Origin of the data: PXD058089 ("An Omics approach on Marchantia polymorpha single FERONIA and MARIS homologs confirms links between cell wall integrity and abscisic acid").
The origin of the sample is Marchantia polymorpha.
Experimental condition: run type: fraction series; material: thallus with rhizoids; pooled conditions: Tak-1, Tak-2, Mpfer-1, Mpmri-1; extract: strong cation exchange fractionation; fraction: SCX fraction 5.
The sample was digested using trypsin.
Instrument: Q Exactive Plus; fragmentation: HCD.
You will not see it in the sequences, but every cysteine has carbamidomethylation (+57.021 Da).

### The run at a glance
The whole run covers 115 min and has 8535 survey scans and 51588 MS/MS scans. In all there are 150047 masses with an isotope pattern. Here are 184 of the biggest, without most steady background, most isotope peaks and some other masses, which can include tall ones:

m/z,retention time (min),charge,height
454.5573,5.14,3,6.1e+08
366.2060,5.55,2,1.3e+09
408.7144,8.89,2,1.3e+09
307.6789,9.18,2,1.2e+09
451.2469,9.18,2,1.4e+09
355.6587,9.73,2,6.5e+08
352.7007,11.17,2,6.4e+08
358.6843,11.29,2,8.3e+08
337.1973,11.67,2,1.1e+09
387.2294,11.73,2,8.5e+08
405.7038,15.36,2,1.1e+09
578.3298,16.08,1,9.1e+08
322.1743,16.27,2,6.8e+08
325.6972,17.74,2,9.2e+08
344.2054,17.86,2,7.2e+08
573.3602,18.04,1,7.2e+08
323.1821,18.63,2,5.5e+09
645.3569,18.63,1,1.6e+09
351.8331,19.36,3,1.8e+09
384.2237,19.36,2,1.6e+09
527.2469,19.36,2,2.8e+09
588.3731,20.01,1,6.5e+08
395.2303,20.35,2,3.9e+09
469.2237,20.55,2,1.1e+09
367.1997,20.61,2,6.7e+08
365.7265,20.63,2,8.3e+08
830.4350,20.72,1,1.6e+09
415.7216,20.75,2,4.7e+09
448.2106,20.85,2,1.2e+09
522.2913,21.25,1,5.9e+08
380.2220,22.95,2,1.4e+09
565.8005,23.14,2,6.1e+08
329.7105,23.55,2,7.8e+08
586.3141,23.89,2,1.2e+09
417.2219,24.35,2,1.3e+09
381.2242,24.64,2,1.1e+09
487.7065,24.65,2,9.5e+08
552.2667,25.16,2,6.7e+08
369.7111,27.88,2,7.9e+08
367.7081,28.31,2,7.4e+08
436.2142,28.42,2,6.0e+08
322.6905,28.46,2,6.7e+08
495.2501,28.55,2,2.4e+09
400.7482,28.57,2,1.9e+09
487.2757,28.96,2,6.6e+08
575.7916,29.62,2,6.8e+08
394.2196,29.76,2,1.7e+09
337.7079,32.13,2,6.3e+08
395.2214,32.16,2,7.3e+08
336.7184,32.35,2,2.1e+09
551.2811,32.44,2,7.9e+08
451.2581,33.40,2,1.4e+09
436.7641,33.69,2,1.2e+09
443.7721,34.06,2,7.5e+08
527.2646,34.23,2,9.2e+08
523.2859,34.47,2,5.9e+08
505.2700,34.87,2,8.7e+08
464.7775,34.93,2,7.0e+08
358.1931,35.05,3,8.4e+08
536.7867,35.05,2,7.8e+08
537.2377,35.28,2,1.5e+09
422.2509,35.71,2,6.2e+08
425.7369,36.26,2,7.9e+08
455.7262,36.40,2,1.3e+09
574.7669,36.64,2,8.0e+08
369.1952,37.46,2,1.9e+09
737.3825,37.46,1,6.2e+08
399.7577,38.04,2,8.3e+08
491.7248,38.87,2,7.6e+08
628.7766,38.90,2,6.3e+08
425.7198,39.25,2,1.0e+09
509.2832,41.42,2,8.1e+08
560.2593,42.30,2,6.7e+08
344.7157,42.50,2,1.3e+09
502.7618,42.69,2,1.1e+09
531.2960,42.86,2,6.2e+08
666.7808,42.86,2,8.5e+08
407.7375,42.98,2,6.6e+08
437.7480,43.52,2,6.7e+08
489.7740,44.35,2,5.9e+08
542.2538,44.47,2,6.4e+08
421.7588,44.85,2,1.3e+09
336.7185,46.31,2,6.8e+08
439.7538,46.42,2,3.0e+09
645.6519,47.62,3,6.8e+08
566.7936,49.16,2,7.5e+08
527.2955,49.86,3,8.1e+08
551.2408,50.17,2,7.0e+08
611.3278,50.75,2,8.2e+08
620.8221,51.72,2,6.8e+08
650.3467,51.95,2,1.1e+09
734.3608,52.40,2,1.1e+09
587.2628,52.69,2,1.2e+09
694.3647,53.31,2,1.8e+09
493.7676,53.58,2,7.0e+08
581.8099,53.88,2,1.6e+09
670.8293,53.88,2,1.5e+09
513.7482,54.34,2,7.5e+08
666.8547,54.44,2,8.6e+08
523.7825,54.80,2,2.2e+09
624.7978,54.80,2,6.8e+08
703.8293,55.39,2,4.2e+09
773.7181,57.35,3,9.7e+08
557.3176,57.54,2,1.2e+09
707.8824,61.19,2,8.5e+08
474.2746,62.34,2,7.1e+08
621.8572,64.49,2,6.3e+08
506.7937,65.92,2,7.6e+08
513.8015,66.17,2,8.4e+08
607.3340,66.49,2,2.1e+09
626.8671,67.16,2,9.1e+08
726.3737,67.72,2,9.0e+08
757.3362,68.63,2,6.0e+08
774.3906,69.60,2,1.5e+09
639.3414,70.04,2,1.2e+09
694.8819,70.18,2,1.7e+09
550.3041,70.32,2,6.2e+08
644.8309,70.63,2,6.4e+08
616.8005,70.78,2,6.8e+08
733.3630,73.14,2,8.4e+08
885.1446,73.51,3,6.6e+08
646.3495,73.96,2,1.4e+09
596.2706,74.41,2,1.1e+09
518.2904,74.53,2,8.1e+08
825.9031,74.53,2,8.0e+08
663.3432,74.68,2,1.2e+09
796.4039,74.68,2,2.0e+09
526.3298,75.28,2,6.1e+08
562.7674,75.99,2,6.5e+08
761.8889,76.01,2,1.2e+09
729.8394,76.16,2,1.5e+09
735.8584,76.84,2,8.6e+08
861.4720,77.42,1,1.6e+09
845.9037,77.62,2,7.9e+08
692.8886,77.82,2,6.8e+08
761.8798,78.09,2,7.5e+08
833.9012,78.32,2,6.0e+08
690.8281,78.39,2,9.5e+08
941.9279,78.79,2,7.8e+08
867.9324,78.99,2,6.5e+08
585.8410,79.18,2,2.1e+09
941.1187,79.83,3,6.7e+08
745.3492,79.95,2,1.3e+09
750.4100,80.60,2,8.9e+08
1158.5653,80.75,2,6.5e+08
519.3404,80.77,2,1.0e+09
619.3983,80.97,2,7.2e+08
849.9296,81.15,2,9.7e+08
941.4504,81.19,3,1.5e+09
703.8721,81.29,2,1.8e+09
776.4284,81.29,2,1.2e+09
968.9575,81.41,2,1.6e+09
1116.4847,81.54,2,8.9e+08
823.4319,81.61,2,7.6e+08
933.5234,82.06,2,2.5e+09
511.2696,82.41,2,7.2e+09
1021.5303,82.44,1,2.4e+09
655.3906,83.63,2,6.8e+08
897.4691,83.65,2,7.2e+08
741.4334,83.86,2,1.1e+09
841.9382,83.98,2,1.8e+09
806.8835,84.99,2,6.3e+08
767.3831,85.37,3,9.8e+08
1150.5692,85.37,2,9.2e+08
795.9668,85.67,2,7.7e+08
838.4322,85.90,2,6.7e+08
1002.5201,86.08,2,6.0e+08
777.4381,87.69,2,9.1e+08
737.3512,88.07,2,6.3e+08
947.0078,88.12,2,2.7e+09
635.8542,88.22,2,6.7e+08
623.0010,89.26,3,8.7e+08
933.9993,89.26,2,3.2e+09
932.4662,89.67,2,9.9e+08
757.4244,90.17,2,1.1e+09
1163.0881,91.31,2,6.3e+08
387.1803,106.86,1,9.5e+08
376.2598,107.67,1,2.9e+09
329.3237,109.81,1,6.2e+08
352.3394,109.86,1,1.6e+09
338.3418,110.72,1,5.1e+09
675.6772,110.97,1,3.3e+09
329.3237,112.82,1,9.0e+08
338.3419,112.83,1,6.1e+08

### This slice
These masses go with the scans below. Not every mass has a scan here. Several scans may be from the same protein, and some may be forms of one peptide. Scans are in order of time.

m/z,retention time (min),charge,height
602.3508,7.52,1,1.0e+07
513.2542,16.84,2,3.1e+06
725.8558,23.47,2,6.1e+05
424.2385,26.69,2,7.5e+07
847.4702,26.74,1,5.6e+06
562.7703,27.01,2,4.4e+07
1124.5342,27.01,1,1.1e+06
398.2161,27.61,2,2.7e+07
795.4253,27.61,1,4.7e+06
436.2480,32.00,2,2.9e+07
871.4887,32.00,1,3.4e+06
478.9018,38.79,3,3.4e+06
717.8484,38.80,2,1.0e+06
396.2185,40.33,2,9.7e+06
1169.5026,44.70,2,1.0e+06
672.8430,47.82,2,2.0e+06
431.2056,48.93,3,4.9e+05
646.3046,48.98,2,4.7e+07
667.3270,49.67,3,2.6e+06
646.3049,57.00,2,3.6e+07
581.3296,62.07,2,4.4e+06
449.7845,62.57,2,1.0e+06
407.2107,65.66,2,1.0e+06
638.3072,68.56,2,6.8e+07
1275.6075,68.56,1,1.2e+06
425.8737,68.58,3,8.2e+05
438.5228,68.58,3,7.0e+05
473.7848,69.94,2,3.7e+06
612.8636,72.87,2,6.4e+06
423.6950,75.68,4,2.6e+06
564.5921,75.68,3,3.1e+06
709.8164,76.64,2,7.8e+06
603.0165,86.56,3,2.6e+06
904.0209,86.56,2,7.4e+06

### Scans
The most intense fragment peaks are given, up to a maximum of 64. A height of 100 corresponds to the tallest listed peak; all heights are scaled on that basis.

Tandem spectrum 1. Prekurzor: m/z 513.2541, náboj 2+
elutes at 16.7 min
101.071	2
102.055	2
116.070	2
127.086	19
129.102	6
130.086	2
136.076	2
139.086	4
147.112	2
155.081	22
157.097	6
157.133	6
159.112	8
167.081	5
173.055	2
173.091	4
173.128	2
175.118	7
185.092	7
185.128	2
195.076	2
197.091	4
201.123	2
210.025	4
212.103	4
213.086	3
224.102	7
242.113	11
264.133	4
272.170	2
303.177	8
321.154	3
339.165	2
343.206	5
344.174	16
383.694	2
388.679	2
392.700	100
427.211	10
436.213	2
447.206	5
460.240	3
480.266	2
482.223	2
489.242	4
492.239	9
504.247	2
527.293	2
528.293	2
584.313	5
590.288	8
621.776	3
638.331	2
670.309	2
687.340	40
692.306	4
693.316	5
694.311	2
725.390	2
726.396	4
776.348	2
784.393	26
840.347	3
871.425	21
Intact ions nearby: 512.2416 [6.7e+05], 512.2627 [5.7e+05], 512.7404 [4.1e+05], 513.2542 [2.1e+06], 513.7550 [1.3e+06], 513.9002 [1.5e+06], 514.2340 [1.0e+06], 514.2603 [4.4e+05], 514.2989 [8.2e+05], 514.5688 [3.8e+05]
Proposed sequence: GPSPPTGEQR 99%
From: YbhB/YbcL family Raf kinase inhibitor-like protein (AXG93_2852s1160, A0A176WJS0)
Annotation: 101.071 imm. Q; 102.055 imm. E; 127.086 a2; 155.081 b2; 157.097 internal-PS-CO; 167.081 internal-PS-H2O; 175.118 y1; 185.092 internal-PS; 224.102 b3-H2O; 242.113 b3; 303.177 y2; 321.154 b4-H2O; 339.165 b4; 344.174 y6^2; 383.694 y7-H2O^2; 392.700 y7^2; 427.211 y8-H2O^2; 436.213 b5; 482.223 internal-PPTGE; 489.242 y4; 504.247 parent-H2O^2; 590.288 y5; 670.309 y6-NH3; 687.340 y6; 784.393 y7; 871.425 y8

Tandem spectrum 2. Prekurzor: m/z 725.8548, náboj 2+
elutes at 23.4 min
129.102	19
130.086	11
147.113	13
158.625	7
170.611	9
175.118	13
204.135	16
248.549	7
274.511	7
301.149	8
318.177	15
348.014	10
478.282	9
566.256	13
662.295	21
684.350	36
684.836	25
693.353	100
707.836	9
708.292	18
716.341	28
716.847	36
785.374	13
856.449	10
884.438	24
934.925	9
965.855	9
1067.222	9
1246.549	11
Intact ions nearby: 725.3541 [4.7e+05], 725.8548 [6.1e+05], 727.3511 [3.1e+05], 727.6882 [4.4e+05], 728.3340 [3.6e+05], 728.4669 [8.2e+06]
Proposed sequence: EGEDRVVVTM[+15.9949]NGK with an M+1 precursor 90%
From: Cyanate hydratase (CYN, A0A176VHU2)
Annotation: 129.102 y1-H2O; 130.086 y1-NH3; 147.113 y1; 204.135 y2; 301.149 y3-NH3; 318.177 y3; 566.256 y5; 693.353 parent-CH4SO^2; 716.341 parent-H2O^2; 716.847 parent-NH3^2; 785.374 b7; 856.449 a8; 884.438 b8; 1246.549 b11

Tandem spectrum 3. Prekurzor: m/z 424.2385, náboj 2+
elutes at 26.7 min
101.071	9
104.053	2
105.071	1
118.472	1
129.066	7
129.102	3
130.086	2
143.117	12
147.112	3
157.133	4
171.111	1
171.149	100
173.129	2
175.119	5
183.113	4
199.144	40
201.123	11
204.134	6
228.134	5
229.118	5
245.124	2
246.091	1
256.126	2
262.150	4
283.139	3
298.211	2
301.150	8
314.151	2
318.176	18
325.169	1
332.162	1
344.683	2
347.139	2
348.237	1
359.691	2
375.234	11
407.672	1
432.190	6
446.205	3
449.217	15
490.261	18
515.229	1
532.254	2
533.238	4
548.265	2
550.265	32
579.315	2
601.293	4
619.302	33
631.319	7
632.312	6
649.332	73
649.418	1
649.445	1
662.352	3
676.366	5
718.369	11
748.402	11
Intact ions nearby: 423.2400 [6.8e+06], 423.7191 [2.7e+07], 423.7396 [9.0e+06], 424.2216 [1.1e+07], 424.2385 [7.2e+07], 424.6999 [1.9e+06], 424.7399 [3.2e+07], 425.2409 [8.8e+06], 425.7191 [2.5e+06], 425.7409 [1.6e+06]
Proposed sequence: VVVTMNGK 99%
From: Cyanate hydratase (CYN, A0A176VHU2)
Annotation: 104.053 imm. M; 129.102 y1-H2O; 130.086 y1-NH3; 147.112 y1; 171.149 a2; 173.129 internal-VT-CO; 183.113 internal-VT-H2O; 199.144 b2; 201.123 internal-VT; 204.134 y2; 246.091 internal-MN; 298.211 b3; 301.150 y3-NH3; 314.151 internal-VTM-H2O; 318.176 y3; 325.169 y6^2; 332.162 internal-VTM; 347.139 internal-TMN; 432.190 y4-NH3; 446.205 internal-VTMN; 449.217 y4; 532.254 y5-H2O; 533.238 y5-NH3; 550.265 y5; 631.319 y6-H2O; 632.312 y6-NH3; 649.332 y6; 748.402 y7

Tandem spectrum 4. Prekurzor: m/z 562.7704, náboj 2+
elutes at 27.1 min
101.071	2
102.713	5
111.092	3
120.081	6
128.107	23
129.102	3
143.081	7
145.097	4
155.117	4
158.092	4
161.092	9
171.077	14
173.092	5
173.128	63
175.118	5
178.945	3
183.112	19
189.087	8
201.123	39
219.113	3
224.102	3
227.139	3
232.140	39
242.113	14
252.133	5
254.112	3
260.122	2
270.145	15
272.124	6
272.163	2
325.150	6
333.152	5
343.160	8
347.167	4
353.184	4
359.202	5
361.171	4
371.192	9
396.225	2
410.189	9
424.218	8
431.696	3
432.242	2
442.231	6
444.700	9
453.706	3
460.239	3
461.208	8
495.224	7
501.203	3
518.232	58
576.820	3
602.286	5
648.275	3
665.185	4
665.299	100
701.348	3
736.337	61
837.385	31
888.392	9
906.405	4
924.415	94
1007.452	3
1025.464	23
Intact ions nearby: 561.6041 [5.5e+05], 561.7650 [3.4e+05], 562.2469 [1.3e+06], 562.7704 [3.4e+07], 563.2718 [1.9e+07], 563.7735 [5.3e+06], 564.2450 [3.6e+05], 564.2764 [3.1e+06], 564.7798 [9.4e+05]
Proposed sequence: VTSTAFGNDGR 99%
From: YbhB/YbcL family Raf kinase inhibitor-like protein (AXG93_2852s1160, A0A176WJS0)
Annotation: 120.081 imm. F; 145.097 internal-TA-CO; 158.092 y1-NH3; 161.092 internal-TS-CO; 171.077 internal-TS-H2O; 173.092 internal-TA; 173.128 a2; 175.118 y1; 183.112 b2-H2O; 189.087 internal-TS; 201.123 b2; 219.113 internal-AF; 232.140 y2; 242.113 internal-STA-H2O; 260.122 internal-STA; 270.145 b3-H2O; 333.152 y6^2; 347.167 y3; 361.171 internal-TSTA; 371.192 b4-H2O; 410.189 y8-H2O^2; 432.242 a5; 442.231 b5-H2O; 453.706 y9-H2O^2; 460.239 b5; 461.208 y4; 501.203 y5-NH3; 518.232 y5; 648.275 y6-NH3; 665.299 y6; 736.337 y7; 837.385 y8; 906.405 y9-H2O; 924.415 y9; 1007.452 y10-H2O; 1025.464 y10

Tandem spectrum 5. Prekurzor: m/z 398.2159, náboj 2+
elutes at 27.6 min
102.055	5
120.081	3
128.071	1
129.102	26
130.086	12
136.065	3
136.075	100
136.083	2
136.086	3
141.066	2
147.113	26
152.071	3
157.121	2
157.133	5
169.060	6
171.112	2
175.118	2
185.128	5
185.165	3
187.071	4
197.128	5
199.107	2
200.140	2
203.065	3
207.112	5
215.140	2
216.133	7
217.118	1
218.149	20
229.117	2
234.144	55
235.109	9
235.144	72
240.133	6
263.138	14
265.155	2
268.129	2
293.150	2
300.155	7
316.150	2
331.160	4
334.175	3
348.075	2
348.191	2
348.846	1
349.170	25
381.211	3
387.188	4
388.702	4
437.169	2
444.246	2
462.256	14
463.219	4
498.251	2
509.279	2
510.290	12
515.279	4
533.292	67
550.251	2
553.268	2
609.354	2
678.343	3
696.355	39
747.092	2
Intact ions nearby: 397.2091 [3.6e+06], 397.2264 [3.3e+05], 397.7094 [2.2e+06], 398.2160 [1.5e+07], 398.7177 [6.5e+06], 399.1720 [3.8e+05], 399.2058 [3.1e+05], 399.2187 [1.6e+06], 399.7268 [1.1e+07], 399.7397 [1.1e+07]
Proposed sequence: VYALDSK 99%
From: YbhB/YbcL family Raf kinase inhibitor-like protein (AXG93_2852s1160, A0A176WJS0)
Annotation: 129.102 y1-H2O; 130.086 y1-NH3; 136.075 imm. Y; 147.113 y1; 157.133 internal-AL-CO; 185.128 internal-AL; 203.065 internal-DS; 207.112 internal-YA-CO; 216.133 y2-H2O; 217.118 y2-NH3; 229.117 internal-LD; 234.144 y2; 235.109 internal-YA; 235.144 a2; 263.138 b2; 300.155 internal-ALD; 316.150 internal-LDS; 331.160 y3-H2O; 334.175 b3; 348.191 internal-YAL; 349.170 y3; 387.188 internal-ALDS; 444.246 y4-H2O; 462.256 y4; 463.219 internal-YALD; 515.279 y5-H2O; 533.292 y5; 678.343 y6-H2O; 696.355 y6

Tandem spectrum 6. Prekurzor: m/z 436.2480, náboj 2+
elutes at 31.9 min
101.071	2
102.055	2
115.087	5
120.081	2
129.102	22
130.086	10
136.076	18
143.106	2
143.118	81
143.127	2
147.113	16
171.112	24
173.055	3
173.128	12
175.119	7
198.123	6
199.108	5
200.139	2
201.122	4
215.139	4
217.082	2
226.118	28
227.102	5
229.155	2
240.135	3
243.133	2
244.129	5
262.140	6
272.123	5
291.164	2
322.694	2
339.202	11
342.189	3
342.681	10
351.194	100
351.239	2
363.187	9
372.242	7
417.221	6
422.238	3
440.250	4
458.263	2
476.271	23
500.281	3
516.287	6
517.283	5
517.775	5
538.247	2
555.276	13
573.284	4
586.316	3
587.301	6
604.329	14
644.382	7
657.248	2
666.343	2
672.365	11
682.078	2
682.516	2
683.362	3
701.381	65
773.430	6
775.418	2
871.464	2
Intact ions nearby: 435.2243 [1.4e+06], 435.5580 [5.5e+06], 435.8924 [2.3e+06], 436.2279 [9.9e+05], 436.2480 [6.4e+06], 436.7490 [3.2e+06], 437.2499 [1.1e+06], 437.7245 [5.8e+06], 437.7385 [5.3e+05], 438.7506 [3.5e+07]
Proposed sequence: AVPQLTDK 98%
From: Cyanate hydratase (CYN, A0A176VHU2)
Annotation: 101.071 imm. Q; 129.102 y1-H2O; 130.086 y1-NH3; 143.118 a2; 147.113 y1; 171.112 b2; 198.123 internal-PQ-CO; 215.139 internal-LT; 217.082 internal-TD; 226.118 internal-PQ; 244.129 y2-H2O; 262.140 y2; 339.202 internal-PQL; 342.189 y6-H2O^2; 342.681 y6-NH3^2; 351.194 y6^2; 363.187 y3; 440.250 internal-PQLT; 458.263 y4-H2O; 476.271 y4; 555.276 internal-PQLTD; 586.316 y5-H2O; 587.301 y5-NH3; 604.329 y5; 701.381 y6
Probable co-eluting peptide: DGVYPEKVNAGR/3 at m/z 435.56, with 173.055 b2; 175.119 y1; 272.123 b3; 417.221 y4; 516.287 y5; 644.382 y6; 773.430 y7

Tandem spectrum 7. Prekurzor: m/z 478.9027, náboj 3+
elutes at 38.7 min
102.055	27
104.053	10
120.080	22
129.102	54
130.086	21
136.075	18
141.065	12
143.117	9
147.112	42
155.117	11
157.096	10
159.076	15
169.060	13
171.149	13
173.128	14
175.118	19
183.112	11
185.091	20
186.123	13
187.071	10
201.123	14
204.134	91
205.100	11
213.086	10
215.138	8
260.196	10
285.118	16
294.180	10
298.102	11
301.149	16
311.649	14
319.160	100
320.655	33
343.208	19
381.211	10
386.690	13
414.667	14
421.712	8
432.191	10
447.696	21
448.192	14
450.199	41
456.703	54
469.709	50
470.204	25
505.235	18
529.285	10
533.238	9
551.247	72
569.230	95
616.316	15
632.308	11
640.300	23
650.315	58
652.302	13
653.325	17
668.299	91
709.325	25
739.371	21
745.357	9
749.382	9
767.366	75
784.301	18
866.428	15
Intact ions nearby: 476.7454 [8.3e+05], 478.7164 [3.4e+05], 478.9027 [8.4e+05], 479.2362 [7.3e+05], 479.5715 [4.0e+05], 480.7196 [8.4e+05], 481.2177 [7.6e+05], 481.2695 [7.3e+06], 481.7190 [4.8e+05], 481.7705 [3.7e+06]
Proposed sequence: EGEDRVVVTMN[+0.9840]GK 99%
From: Cyanate hydratase (CYN, A0A176VHU2)
Annotation: 102.055 a1; 104.053 imm. M; 129.102 y1-H2O; 130.086 y1-NH3; 147.112 y1; 159.076 a2; 169.060 b2-H2O; 173.128 internal-VT-CO; 183.112 internal-VT-H2O; 186.123 y2-H2O; 187.071 b2; 201.123 internal-VT; 204.134 y2; 285.118 b5-H2O^2; 298.102 b3-H2O; 301.149 y3-H2O; 319.160 y3; 432.191 y4-H2O; 450.199 y4; 533.238 y5-H2O; 551.247 y5; 569.230 b5-H2O; 632.308 y6-H2O; 650.315 y6; 653.325 y12^2; 668.299 b6-H2O; 749.382 y7; 767.366 b7-H2O; 866.428 b8-H2O

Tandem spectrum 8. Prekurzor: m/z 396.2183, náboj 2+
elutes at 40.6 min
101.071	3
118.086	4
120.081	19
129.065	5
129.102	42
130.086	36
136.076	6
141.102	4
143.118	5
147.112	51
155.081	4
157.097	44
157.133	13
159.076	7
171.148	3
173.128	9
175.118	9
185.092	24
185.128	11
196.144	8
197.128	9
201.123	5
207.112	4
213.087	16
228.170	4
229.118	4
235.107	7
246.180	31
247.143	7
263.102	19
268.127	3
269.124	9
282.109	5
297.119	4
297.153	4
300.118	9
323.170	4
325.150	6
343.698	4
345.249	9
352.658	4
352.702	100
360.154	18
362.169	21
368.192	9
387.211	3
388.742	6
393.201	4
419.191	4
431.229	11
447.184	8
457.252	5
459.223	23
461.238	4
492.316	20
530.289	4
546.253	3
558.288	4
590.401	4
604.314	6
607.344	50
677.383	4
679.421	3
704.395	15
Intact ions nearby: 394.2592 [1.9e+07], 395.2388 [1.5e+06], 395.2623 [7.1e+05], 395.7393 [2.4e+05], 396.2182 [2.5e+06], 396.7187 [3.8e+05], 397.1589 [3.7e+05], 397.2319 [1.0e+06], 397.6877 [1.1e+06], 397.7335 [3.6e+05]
Proposed sequence: SPDFVVK 99%
From: Tubby C-terminal domain-containing protein (AXG93_3271s1140, A0A176VPG2)
Annotation: 120.081 imm. F; 129.102 y1-H2O; 130.086 y1-NH3; 147.112 y1; 157.097 a2; 185.092 b2; 213.087 internal-PD; 228.170 y2-H2O; 235.107 internal-DF-CO; 246.180 y2; 247.143 internal-FV; 263.102 internal-DF; 282.109 b3-H2O; 300.118 b3; 343.698 y6-H2O^2; 345.249 y3; 352.702 y6^2; 360.154 internal-PDF; 362.169 internal-DFV; 387.211 parent-H2O^2; 419.191 a4; 447.184 b4; 459.223 internal-PDFV; 461.238 internal-DFVV; 492.316 y4; 546.253 b5; 558.288 internal-PDFVV; 607.344 y5; 704.395 y6

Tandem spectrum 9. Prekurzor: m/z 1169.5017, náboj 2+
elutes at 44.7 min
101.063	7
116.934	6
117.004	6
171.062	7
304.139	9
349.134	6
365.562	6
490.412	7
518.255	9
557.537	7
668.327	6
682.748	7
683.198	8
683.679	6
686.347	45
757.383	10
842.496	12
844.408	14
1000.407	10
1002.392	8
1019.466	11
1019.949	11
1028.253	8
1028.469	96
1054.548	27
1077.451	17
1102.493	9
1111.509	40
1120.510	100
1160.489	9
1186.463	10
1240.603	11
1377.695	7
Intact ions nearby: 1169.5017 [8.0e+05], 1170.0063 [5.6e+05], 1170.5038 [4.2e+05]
Proposed sequence: unidentified

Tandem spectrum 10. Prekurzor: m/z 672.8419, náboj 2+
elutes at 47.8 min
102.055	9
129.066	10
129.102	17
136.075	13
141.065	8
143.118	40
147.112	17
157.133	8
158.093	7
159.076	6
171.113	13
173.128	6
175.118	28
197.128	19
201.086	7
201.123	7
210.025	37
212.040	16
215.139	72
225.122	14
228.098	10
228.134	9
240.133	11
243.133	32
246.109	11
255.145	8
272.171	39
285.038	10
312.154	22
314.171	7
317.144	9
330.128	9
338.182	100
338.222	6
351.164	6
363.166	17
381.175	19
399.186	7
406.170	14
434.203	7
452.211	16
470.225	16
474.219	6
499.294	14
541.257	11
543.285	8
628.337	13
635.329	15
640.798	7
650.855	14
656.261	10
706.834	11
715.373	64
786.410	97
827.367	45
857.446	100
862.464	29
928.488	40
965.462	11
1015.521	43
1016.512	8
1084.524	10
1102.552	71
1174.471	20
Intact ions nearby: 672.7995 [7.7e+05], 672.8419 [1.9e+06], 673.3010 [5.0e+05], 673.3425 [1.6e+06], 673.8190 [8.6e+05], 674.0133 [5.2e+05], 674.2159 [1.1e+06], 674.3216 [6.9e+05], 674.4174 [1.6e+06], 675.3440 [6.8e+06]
Proposed sequence: ELSSAAASENLPR 99%
From: glutathione gamma-glutamylcysteinyltransferase (AXG93_2062s1230, A0A176VFF5)
Annotation: 102.055 a1; 141.065 internal-SA-H2O; 158.093 y1-NH3; 159.076 internal-SA; 173.128 internal-LS-CO; 175.118 y1; 201.123 internal-LS; 215.139 a2; 225.122 b2-H2O; 228.098 internal-SSA-H2O; 228.134 internal-NL; 243.133 b2; 246.109 internal-SSA; 255.145 y2-NH3; 272.171 y2; 312.154 b3-H2O; 317.144 internal-SSAA; 399.186 b4-H2O; 470.225 b5-H2O; 499.294 y4; 541.257 b6-H2O; 628.337 y5; 715.373 y6; 786.410 y7; 857.446 y8; 928.488 y9; 1015.521 y10; 1084.524 y11-H2O; 1102.552 y11

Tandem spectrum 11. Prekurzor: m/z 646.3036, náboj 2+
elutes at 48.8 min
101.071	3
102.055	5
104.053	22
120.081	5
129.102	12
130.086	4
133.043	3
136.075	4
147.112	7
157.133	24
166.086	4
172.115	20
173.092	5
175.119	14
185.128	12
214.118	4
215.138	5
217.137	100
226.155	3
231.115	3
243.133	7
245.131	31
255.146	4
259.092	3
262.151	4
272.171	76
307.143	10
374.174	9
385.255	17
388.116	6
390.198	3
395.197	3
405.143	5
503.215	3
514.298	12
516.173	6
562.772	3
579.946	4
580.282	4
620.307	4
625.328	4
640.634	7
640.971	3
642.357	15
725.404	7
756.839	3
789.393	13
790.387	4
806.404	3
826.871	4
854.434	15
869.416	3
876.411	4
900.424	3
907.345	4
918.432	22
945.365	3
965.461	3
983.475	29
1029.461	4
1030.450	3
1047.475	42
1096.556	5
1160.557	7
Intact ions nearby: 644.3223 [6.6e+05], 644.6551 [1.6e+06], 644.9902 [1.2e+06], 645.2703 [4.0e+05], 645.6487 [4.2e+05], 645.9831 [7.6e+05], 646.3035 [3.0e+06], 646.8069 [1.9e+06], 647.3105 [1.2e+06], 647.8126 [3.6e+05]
Proposed sequence: MLEEM[+15.9949]QEIPR 99%
From: Cyanate hydratase (CYN, A0A176VHU2)
Annotation: 101.071 imm. Q; 102.055 imm. E; 104.053 imm. M; 175.119 y1; 215.138 internal-LE-CO; 217.137 a2; 243.133 internal-LE; 245.131 b2; 255.146 y2-NH3; 259.092 internal-EE; 272.171 y2; 374.174 b3; 385.255 y3; 395.197 y6^2; 405.143 internal-EM[+15.9949]Q; 503.215 b4; 514.298 y4; 625.328 y5-NH3; 642.357 y5; 789.393 y6; 854.434 y7-CH4SO; 900.424 y7-H2O; 907.345 b7; 918.432 y7; 983.475 y8-CH4SO; 1029.461 y8-H2O; 1030.450 y8-NH3; 1047.475 y8; 1096.556 y9-CH4SO; 1160.557 y9

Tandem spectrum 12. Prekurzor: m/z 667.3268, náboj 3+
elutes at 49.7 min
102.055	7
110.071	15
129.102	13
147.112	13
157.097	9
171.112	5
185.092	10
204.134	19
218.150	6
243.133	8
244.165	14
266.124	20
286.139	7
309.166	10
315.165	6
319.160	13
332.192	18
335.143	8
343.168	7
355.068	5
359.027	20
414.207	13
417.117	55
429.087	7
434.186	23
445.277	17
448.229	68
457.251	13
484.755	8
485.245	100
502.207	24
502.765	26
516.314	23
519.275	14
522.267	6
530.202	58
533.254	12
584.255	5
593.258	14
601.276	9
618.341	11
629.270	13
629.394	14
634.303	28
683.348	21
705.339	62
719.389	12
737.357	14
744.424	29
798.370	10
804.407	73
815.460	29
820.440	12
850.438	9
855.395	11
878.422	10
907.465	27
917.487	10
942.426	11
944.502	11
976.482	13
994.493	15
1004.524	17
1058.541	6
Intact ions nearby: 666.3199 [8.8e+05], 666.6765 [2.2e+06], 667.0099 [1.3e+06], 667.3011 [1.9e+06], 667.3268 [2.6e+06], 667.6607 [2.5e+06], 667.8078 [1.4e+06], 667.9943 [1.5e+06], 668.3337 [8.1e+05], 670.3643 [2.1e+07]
Proposed sequence: RADAAPTN[+0.9840]GSNEADLALNAK 99%
From: glutathione gamma-glutamylcysteinyltransferase (AXG93_2062s1230, A0A176VFF5)
Annotation: 102.055 imm. E; 129.102 y1-H2O; 147.112 y1; 218.150 y2; 315.165 y3-NH3; 332.192 y3; 343.168 b3; 414.207 b4; 445.277 y4; 457.251 a5; 485.245 b5; 516.314 y5; 584.255 b12-H2O^2; 593.258 b12^2; 629.394 y6; 683.348 b7; 744.424 y7; 798.370 b8; 815.460 y8; 855.395 b9; 942.426 b10; 944.502 y9; 1058.541 y10

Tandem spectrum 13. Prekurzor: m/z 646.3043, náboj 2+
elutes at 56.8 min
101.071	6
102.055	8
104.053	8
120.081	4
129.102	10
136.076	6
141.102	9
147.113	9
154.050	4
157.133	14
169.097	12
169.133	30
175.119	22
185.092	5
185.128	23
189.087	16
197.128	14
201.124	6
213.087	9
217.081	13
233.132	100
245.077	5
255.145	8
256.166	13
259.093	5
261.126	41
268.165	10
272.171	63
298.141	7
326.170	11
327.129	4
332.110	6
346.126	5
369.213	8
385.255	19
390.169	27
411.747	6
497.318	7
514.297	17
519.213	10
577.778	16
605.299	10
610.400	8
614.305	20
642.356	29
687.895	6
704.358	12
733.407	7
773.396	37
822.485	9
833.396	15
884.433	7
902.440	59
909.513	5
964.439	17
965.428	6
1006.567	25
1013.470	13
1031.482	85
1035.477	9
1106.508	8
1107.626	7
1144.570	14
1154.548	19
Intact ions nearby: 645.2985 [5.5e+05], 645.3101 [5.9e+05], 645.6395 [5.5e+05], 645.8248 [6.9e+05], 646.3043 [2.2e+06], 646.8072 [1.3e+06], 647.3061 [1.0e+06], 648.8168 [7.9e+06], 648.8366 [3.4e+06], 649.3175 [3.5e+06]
Same precursor as scan 11, but 8 min later. A modification may sit on another residue here, which would move the fragments between the two sites. Recurring here: that scan's y1, y2, y3, y4 and y5.
Proposed sequence: M[+15.9949]LEEMQEIPR 99%
From: Cyanate hydratase (CYN, A0A176VHU2)
Annotation: 101.071 imm. Q; 102.055 imm. E; 104.053 imm. M; 175.119 y1; 197.128 b2-CH4SO; 233.132 a2; 255.145 y2-NH3; 259.093 internal-EE; 261.126 b2; 272.171 y2; 326.170 b3-CH4SO; 385.255 y3; 390.169 b3; 514.297 y4; 519.213 b4; 614.305 parent-CH4SO^2; 642.356 y5; 773.396 y6; 884.433 y7-H2O; 902.440 y7; 1013.470 y8-H2O; 1031.482 y8; 1144.570 y9

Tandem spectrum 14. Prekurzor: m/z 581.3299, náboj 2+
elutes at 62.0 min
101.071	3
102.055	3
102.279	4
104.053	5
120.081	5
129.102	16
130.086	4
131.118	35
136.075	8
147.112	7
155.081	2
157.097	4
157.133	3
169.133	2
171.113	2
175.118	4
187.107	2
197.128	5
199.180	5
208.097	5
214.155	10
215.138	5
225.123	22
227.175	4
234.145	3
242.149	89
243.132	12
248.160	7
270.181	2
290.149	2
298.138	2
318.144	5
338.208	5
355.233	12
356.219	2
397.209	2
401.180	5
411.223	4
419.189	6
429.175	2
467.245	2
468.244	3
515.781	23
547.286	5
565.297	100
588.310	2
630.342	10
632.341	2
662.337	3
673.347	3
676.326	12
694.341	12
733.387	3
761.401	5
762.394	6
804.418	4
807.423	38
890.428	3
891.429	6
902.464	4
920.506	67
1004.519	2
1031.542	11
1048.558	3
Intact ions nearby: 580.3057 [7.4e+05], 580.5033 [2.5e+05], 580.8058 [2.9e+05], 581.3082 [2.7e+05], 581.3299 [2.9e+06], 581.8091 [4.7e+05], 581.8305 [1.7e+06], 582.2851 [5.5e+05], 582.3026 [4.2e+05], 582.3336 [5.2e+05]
Proposed sequence: IQILEPGYTK 99%
From: FG-GAP repeat-containing protein (AXG93_3786s1190, A0A176VZM5)
Annotation: 101.071 imm. Q; 102.055 imm. E; 129.102 y1-H2O; 130.086 y1-NH3; 136.075 imm. Y; 147.112 y1; 155.081 internal-PG; 199.180 internal-IL-CO; 214.155 a2; 215.138 internal-LE-CO; 225.123 b2-NH3; 227.175 internal-IL; 242.149 b2; 243.132 internal-LE; 248.160 y2; 318.144 internal-PGY; 338.208 b3-NH3; 355.233 b3; 356.219 internal-ILE; 397.209 internal-LEPG; 411.223 y3; 419.189 internal-PGYT; 468.244 y4; 515.781 y9-H2O^2; 547.286 y5-H2O; 565.297 y5; 676.326 y6-H2O; 694.341 y6; 807.423 y7; 920.506 y8; 1031.542 y9-NH3; 1048.558 y9

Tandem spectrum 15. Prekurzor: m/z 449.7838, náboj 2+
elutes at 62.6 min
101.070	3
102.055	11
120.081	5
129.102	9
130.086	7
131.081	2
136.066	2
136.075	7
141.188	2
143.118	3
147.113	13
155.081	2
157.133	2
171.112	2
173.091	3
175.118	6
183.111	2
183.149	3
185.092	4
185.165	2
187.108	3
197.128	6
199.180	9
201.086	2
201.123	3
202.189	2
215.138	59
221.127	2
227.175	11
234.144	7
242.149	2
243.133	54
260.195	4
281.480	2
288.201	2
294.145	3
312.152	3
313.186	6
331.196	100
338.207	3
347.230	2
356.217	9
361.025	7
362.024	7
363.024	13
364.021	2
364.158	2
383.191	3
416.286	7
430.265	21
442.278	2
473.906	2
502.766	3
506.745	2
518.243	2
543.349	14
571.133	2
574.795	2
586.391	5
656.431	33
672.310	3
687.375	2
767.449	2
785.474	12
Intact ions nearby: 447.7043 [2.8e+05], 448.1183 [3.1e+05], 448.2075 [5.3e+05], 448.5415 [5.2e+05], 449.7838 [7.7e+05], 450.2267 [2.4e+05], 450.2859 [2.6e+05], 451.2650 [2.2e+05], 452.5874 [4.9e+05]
Proposed sequence: LEIIVPSK 99%
From: Glycosyltransferases (AXG93_3128s1030, A0A176WH41)
Annotation: 102.055 imm. E; 129.102 y1-H2O; 130.086 y1-NH3; 147.113 y1; 185.092 internal-PS; 197.128 internal-VP; 199.180 internal-II-CO; 215.138 a2; 227.175 internal-II; 234.144 y2; 243.133 b2; 313.186 y3-H2O; 331.196 y3; 338.207 b3-H2O; 356.217 b3; 430.265 y4; 543.349 y5; 656.431 y6; 785.474 y7

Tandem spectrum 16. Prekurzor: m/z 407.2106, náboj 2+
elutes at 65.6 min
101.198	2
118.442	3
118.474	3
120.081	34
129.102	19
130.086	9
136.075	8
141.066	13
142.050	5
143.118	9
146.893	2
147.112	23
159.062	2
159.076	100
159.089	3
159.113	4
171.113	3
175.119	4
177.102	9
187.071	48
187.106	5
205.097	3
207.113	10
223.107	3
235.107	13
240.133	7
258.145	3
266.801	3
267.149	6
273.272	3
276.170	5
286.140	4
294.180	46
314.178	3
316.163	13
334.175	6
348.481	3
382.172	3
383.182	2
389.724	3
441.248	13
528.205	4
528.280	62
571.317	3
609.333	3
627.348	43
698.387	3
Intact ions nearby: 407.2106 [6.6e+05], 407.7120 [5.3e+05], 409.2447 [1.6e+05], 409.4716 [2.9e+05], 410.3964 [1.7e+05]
Proposed sequence: DAVSFFK 99%
From: Methyltransferase small domain-containing protein (AXG93_4031s1130, A0A176WEK6)
Annotation: 120.081 imm. F; 129.102 y1-H2O; 130.086 y1-NH3; 143.118 internal-AV-CO; 147.112 y1; 159.076 a2; 159.113 internal-VS-CO; 171.113 internal-AV; 187.071 b2; 187.106 internal-VS; 207.113 internal-SF-CO; 235.107 internal-SF; 258.145 a3; 276.170 y2-H2O; 286.140 b3; 294.180 y2; 314.178 y5^2; 316.163 internal-VSF-H2O; 334.175 internal-VSF; 382.172 internal-SFF; 441.248 y3; 528.280 y4; 609.333 y5-H2O; 627.348 y5; 698.387 y6

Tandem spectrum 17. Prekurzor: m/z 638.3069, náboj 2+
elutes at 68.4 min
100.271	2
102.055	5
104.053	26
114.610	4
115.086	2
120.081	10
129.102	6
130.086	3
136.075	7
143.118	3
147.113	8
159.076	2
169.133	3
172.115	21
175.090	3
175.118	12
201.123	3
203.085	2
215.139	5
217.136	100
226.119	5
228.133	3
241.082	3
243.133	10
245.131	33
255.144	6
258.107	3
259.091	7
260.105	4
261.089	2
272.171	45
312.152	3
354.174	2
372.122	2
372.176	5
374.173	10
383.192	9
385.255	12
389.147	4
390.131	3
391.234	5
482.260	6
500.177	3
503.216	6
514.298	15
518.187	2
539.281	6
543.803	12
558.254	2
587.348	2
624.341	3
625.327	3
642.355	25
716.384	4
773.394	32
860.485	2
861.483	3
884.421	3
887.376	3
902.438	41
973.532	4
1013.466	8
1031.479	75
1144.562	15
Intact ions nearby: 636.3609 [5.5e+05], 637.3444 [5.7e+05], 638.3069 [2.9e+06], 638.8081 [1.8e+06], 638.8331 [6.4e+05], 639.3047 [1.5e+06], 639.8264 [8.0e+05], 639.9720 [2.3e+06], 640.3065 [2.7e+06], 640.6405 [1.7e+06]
Compared with scan 11, the neutral mass is about 15.99 Da lighter. Recurring here: that scan's b2, b3, b4, y1, y2, y3, y4 and y5. Shifted by that mass: scan 11's y6 to 773.394, y7 to 902.438, y8 to 1031.479, y9 to 1144.562.
Proposed sequence: MLEEMQEIPR 99%
From: Cyanate hydratase (CYN, A0A176VHU2)
Annotation: 102.055 imm. E; 104.053 imm. M; 175.118 y1; 215.139 internal-LE-CO; 217.136 a2; 241.082 internal-EE-H2O; 243.133 internal-LE; 245.131 b2; 255.144 y2-NH3; 258.107 internal-QE; 259.091 internal-EE; 260.105 internal-MQ; 261.089 internal-EM; 272.171 y2; 372.122 internal-EEM-H2O; 372.176 internal-LEE; 374.173 b3; 385.255 y3; 389.147 internal-EMQ; 390.131 internal-EEM; 503.216 b4; 514.298 y4; 518.187 internal-EEMQ; 624.341 y5-H2O; 625.327 y5-NH3; 642.355 y5; 773.394 y6; 884.421 y7-H2O; 902.438 y7; 1013.466 y8-H2O; 1031.479 y8; 1144.562 y9

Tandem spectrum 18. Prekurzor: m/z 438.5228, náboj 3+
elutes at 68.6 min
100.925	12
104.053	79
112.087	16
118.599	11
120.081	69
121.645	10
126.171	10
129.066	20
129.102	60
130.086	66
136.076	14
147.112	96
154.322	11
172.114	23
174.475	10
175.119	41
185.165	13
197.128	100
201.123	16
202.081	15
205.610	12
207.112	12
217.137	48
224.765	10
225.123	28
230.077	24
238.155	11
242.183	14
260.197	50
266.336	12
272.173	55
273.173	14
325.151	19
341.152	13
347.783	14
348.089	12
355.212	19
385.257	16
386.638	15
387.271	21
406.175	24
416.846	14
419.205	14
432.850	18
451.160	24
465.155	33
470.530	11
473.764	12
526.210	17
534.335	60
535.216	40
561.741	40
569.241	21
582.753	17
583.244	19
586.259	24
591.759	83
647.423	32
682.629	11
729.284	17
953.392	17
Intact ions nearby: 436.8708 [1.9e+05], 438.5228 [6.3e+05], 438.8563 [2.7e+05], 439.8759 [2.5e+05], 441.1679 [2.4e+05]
Compared with scan 17, the neutral mass is about 37.95 Da heavier. Shared peaks include scan 17's y1, y2 and y3.
Proposed sequence: MLEEMQEIPR with a calcium ion in place of two protons (+37.947 Da); the site is not settled 90%
From: Cyanate hydratase (CYN, A0A176VHU2)
Annotation: 104.053 imm. M; 112.087 imm. R-NH3; 175.119 y1; 217.137 a2; 272.173 y2; 385.257 y3; 406.175 y6^2; 432.850 parent-NH3^3; 526.210 y8-H2O^2; 535.216 y8^2; 582.753 y9-H2O^2; 583.244 y9-NH3^2; 591.759 y9^2

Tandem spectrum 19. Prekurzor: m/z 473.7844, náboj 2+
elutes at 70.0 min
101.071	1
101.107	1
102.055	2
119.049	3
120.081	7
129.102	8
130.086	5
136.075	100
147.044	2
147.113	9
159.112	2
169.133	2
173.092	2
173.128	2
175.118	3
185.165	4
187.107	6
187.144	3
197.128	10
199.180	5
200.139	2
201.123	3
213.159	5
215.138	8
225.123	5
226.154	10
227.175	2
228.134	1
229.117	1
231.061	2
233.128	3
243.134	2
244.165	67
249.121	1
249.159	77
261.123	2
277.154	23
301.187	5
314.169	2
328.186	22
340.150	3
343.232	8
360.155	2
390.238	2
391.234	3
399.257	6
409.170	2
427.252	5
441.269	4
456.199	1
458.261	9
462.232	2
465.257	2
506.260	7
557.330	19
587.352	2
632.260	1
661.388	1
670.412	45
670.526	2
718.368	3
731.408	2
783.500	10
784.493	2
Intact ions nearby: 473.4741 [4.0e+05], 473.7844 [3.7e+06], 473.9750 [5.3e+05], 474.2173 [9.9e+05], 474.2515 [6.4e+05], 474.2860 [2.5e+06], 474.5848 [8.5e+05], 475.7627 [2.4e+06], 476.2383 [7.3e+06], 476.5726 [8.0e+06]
Proposed sequence: YLIVDVPK 99%
From: glutathione gamma-glutamylcysteinyltransferase (AXG93_2062s1230, A0A176VFF5)
Annotation: 101.107 imm. K; 129.102 y1-H2O; 130.086 y1-NH3; 136.075 imm. Y; 147.113 y1; 169.133 internal-VP-CO; 185.165 internal-IV-CO; 197.128 internal-VP; 199.180 internal-LI-CO; 213.159 internal-IV; 226.154 y2-H2O; 227.175 internal-LI; 244.165 y2; 249.159 a2; 277.154 b2; 314.169 internal-VDV; 328.186 internal-IVD; 343.232 y3; 390.238 b3; 427.252 internal-IVDV; 441.269 internal-LIVD; 458.261 y4; 557.330 y5; 670.412 y6; 783.500 y7

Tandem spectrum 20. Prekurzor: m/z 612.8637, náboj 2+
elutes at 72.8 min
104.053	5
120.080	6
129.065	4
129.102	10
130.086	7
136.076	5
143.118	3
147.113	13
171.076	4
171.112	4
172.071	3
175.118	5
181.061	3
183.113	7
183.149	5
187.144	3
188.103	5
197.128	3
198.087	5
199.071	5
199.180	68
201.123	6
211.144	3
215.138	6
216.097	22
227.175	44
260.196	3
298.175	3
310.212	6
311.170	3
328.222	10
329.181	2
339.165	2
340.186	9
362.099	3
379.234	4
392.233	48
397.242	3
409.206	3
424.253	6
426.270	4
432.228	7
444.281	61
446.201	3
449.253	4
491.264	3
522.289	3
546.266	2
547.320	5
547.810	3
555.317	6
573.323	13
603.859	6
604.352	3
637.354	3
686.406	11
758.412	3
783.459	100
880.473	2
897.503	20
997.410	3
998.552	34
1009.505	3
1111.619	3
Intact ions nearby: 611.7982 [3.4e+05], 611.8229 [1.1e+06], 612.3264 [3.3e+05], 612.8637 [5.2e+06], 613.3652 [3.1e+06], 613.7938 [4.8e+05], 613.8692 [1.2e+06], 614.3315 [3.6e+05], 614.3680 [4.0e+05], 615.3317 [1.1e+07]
Proposed sequence: LLTNPIEPSLK 99%
From: rhamnogalacturonan endolyase (AXG93_531s1100, A0A176VNZ0)
Annotation: 129.102 y1-H2O; 130.086 y1-NH3; 147.113 y1; 183.113 internal-SL-H2O; 183.149 internal-PI-CO; 187.144 internal-LT-CO; 188.103 internal-TN-CO; 197.128 internal-LT-H2O; 198.087 internal-TN-H2O; 199.180 a2; 201.123 internal-SL; 211.144 internal-PI; 215.138 internal-LT; 216.097 internal-TN; 227.175 b2; 260.196 y2; 298.175 internal-PSL; 310.212 b3-H2O; 311.170 internal-LTN-H2O; 328.222 b3; 329.181 internal-LTN; 340.186 internal-PIE; 392.233 y7^2; 424.253 b4-H2O; 426.270 y4-H2O; 444.281 y4; 449.253 y8^2; 491.264 y9-NH3^2; 522.289 b5-NH3; 547.320 y10-H2O^2; 547.810 y10-NH3^2; 555.317 y5-H2O; 573.323 y5; 603.859 parent-H2O^2; 604.352 parent-NH3^2; 637.354 internal-PIEPSL; 686.406 y6; 783.459 y7; 880.473 y8-NH3; 897.503 y8; 998.552 y9

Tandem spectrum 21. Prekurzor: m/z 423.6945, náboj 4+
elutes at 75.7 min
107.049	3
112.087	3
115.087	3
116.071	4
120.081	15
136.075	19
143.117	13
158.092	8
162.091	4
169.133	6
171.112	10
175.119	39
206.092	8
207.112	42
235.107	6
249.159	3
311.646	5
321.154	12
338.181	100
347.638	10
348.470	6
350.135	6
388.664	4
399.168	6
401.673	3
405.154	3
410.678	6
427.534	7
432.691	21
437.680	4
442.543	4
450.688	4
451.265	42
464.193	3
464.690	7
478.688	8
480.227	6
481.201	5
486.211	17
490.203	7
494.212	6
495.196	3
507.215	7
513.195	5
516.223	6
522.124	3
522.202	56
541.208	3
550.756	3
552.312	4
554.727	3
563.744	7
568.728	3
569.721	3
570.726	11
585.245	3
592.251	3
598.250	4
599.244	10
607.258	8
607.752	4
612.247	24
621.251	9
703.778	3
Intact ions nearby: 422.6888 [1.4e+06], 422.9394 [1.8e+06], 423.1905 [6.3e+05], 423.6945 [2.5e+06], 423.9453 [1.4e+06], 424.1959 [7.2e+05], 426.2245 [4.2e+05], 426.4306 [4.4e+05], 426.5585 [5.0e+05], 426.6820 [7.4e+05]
Proposed sequence: SFDPTITQDPTIYR + a calcium ion in place of two protons (+37.947 Da) (site open) 90%
From: Cyanate hydratase (CYN, A0A176VHU2)
Annotation: 112.087 imm. R-NH3; 120.081 imm. F; 136.075 imm. Y; 158.092 y1-NH3; 175.119 y1; 207.112 a2; 235.107 b2; 321.154 y2-NH3; 338.181 y2; 350.135 b3; 401.673 y6^2; 451.265 y3; 507.215 y8-H2O^2; 516.223 y8^2; 552.312 y4

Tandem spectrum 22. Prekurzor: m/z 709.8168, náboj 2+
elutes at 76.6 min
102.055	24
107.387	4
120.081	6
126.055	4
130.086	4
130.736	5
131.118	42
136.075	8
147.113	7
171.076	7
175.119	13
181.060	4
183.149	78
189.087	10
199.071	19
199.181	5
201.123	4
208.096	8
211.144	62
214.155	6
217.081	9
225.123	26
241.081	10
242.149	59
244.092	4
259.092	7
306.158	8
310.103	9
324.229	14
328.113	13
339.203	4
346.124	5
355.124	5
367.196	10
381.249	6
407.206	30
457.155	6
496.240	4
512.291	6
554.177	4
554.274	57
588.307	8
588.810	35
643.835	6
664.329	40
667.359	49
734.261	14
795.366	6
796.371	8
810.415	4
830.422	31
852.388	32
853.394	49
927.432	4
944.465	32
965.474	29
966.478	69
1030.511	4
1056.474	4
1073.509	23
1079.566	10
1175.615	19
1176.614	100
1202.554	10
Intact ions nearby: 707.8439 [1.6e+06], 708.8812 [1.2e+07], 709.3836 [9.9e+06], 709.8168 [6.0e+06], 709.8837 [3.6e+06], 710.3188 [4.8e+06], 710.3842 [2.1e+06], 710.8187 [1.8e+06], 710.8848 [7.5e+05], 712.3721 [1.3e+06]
Proposed sequence: ESEENYLFTMR 99%
From: Tubby C-terminal domain-containing protein (AXG93_3271s1140, A0A176VPG2)
Annotation: 102.055 a1; 120.081 imm. F; 136.075 imm. Y; 175.119 y1; 189.087 a2; 199.071 b2-H2O; 217.081 b2; 306.158 y2; 328.113 b3-H2O; 346.124 b3; 407.206 y3; 457.155 b4-H2O; 554.274 y4; 667.359 y5; 734.261 b6-H2O; 830.422 y6; 927.432 y7-NH3; 944.465 y7; 1056.474 y8-NH3; 1073.509 y8; 1202.554 y9

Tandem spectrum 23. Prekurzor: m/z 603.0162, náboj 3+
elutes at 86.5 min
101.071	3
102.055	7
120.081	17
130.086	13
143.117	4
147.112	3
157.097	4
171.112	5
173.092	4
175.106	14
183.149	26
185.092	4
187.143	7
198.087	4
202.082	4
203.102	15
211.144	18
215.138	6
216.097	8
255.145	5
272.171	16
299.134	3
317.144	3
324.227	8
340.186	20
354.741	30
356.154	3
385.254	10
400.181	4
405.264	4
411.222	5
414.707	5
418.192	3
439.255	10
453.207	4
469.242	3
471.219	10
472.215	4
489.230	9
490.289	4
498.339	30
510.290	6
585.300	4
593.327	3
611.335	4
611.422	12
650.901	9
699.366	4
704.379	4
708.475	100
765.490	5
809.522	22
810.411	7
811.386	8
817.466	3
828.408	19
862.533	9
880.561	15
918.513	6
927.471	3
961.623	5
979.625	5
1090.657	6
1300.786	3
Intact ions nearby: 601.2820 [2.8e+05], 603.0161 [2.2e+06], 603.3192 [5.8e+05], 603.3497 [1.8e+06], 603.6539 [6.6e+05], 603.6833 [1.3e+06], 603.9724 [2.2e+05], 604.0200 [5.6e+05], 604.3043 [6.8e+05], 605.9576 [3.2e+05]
Proposed sequence: TTNTAPLEVATPILIPR 99%
From: FG-GAP repeat-containing protein (AXG93_3786s1190, A0A176VZM5)
Annotation: 102.055 imm. E; 143.117 internal-VA-CO; 171.112 internal-VA; 173.092 internal-TA; 175.106 a2; 183.149 internal-PL-CO; 185.092 b2-H2O; 198.087 internal-TN-H2O; 203.102 b2; 211.144 internal-PL; 216.097 internal-TN; 255.145 y2-NH3; 272.171 y2; 299.134 b3-H2O; 317.144 b3; 324.227 internal-PIL; 340.186 internal-PLE; 354.741 y6^2; 385.254 y3; 400.181 b4-H2O; 405.264 y7^2; 411.222 internal-APLE; 418.192 b4; 439.255 internal-PLEV; 471.219 b5-H2O; 489.230 b5; 498.339 y4; 510.290 internal-PLEVA; 611.335 internal-PLEVAT; 611.422 y5; 650.901 y12-H2O^2; 699.366 b7; 708.475 y6; 809.522 y7; 811.386 b8-NH3; 828.408 b8; 880.561 y8; 927.471 b9; 961.623 y9-H2O; 979.625 y9; 1090.657 y10-H2O; 1300.786 y12-H2O

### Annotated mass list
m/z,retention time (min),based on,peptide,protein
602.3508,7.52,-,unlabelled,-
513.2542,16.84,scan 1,GPSPPTGEQR,YbhB/YbcL family Raf kinase inhibitor-like protein (A0A176WJS0)
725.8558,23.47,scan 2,EGEDRVVVTM[+15.9949]NGK with an M+1 precursor,CYN
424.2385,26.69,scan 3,VVVTMNGK,CYN
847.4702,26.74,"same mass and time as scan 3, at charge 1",VVVTMNGK,CYN
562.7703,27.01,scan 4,VTSTAFGNDGR,YbhB/YbcL family Raf kinase inhibitor-like protein (A0A176WJS0)
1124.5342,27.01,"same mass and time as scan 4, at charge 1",VTSTAFGNDGR,YbhB/YbcL family Raf kinase inhibitor-like protein (A0A176WJS0)
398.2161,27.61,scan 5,VYALDSK,YbhB/YbcL family Raf kinase inhibitor-like protein (A0A176WJS0)
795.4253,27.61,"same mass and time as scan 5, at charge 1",VYALDSK,YbhB/YbcL family Raf kinase inhibitor-like protein (A0A176WJS0)
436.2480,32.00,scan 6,AVPQLTDK,CYN
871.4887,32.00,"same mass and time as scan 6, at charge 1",AVPQLTDK,CYN
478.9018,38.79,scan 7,EGEDRVVVTMN[+0.9840]GK,CYN
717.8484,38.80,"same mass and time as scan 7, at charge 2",EGEDRVVVTMN[+0.9840]GK,CYN
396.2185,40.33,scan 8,SPDFVVK,Tubby C-terminal domain-containing protein (A0A176VPG2)
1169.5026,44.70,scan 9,unlabelled,-
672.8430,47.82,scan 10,ELSSAAASENLPR,glutathione gamma-glutamylcysteinyltransferase (A0A176VFF5)
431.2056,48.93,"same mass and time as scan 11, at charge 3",MLEEM[+15.9949]QEIPR,CYN
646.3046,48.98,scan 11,MLEEM[+15.9949]QEIPR,CYN
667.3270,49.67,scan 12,RADAAPTN[+0.9840]GSNEADLALNAK,glutathione gamma-glutamylcysteinyltransferase (A0A176VFF5)
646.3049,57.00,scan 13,M[+15.9949]LEEMQEIPR,CYN
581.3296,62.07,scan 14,IQILEPGYTK,FG-GAP repeat-containing protein (A0A176VZM5)
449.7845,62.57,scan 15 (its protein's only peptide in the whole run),LEIIVPSK,Glycosyltransferases (A0A176WH41) (rests on one peptide)
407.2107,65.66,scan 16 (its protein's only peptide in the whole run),DAVSFFK,Methyltransferase small domain-containing protein (A0A176WEK6) (rests on one peptide)
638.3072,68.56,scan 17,MLEEMQEIPR,CYN
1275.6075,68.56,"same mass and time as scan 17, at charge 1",MLEEMQEIPR,CYN
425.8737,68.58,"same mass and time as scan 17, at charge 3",MLEEMQEIPR,CYN
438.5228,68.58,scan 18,"MLEEMQEIPR plus a calcium ion in place of two protons (+37.947 Da), site not determined",CYN
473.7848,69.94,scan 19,YLIVDVPK,glutathione gamma-glutamylcysteinyltransferase (A0A176VFF5)
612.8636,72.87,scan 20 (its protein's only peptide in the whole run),LLTNPIEPSLK,rhamnogalacturonan endolyase (A0A176VNZ0) (rests on one peptide)
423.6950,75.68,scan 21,"SFDPTITQDPTIYR and a calcium ion in place of two protons (+37.947 Da), position not fixed by the fragments",CYN
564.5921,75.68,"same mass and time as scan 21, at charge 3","SFDPTITQDPTIYR and a calcium ion in place of two protons (+37.947 Da), position not fixed by the fragments",CYN
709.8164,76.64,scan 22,ESEENYLFTMR,Tubby C-terminal domain-containing protein (A0A176VPG2)
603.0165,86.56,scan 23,TTNTAPLEVATPILIPR,FG-GAP repeat-containing protein (A0A176VZM5)
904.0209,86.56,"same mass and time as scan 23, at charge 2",TTNTAPLEVATPILIPR,FG-GAP repeat-containing protein (A0A176VZM5)

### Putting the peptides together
- Scans 1, 4 and 5: 3 peptides of YbhB/YbcL family Raf kinase inhibitor-like protein (AXG93_2852s1160, A0A176WJS0). These scans cover residues 7-17, 113-122 and 127-133 of its 191 residues.
- Scans 2, 3, 6, 7, 11, 13, 17, 18 and 21: 5 peptides of Cyanate hydratase (CYN, A0A176VHU2). These scans cover residues 59-76, 78-91 and 132-144 of its 163 residues.
- Scans 8 and 22: 2 peptides of Tubby C-terminal domain-containing protein (AXG93_3271s1140, A0A176VPG2). These scans cover residues 103-113 and 136-142 of its 220 residues.
- Scans 10, 12 and 19: 3 peptides of glutathione gamma-glutamylcysteinyltransferase (AXG93_2062s1230, A0A176VFF5). These scans cover residues 242-249, 289-308 and 466-478 of its 530 residues.
- Scans 14 and 23: 2 peptides of FG-GAP repeat-containing protein (AXG93_3786s1190, A0A176VZM5). These scans cover residues 74-83 and 508-524 of its 702 residues.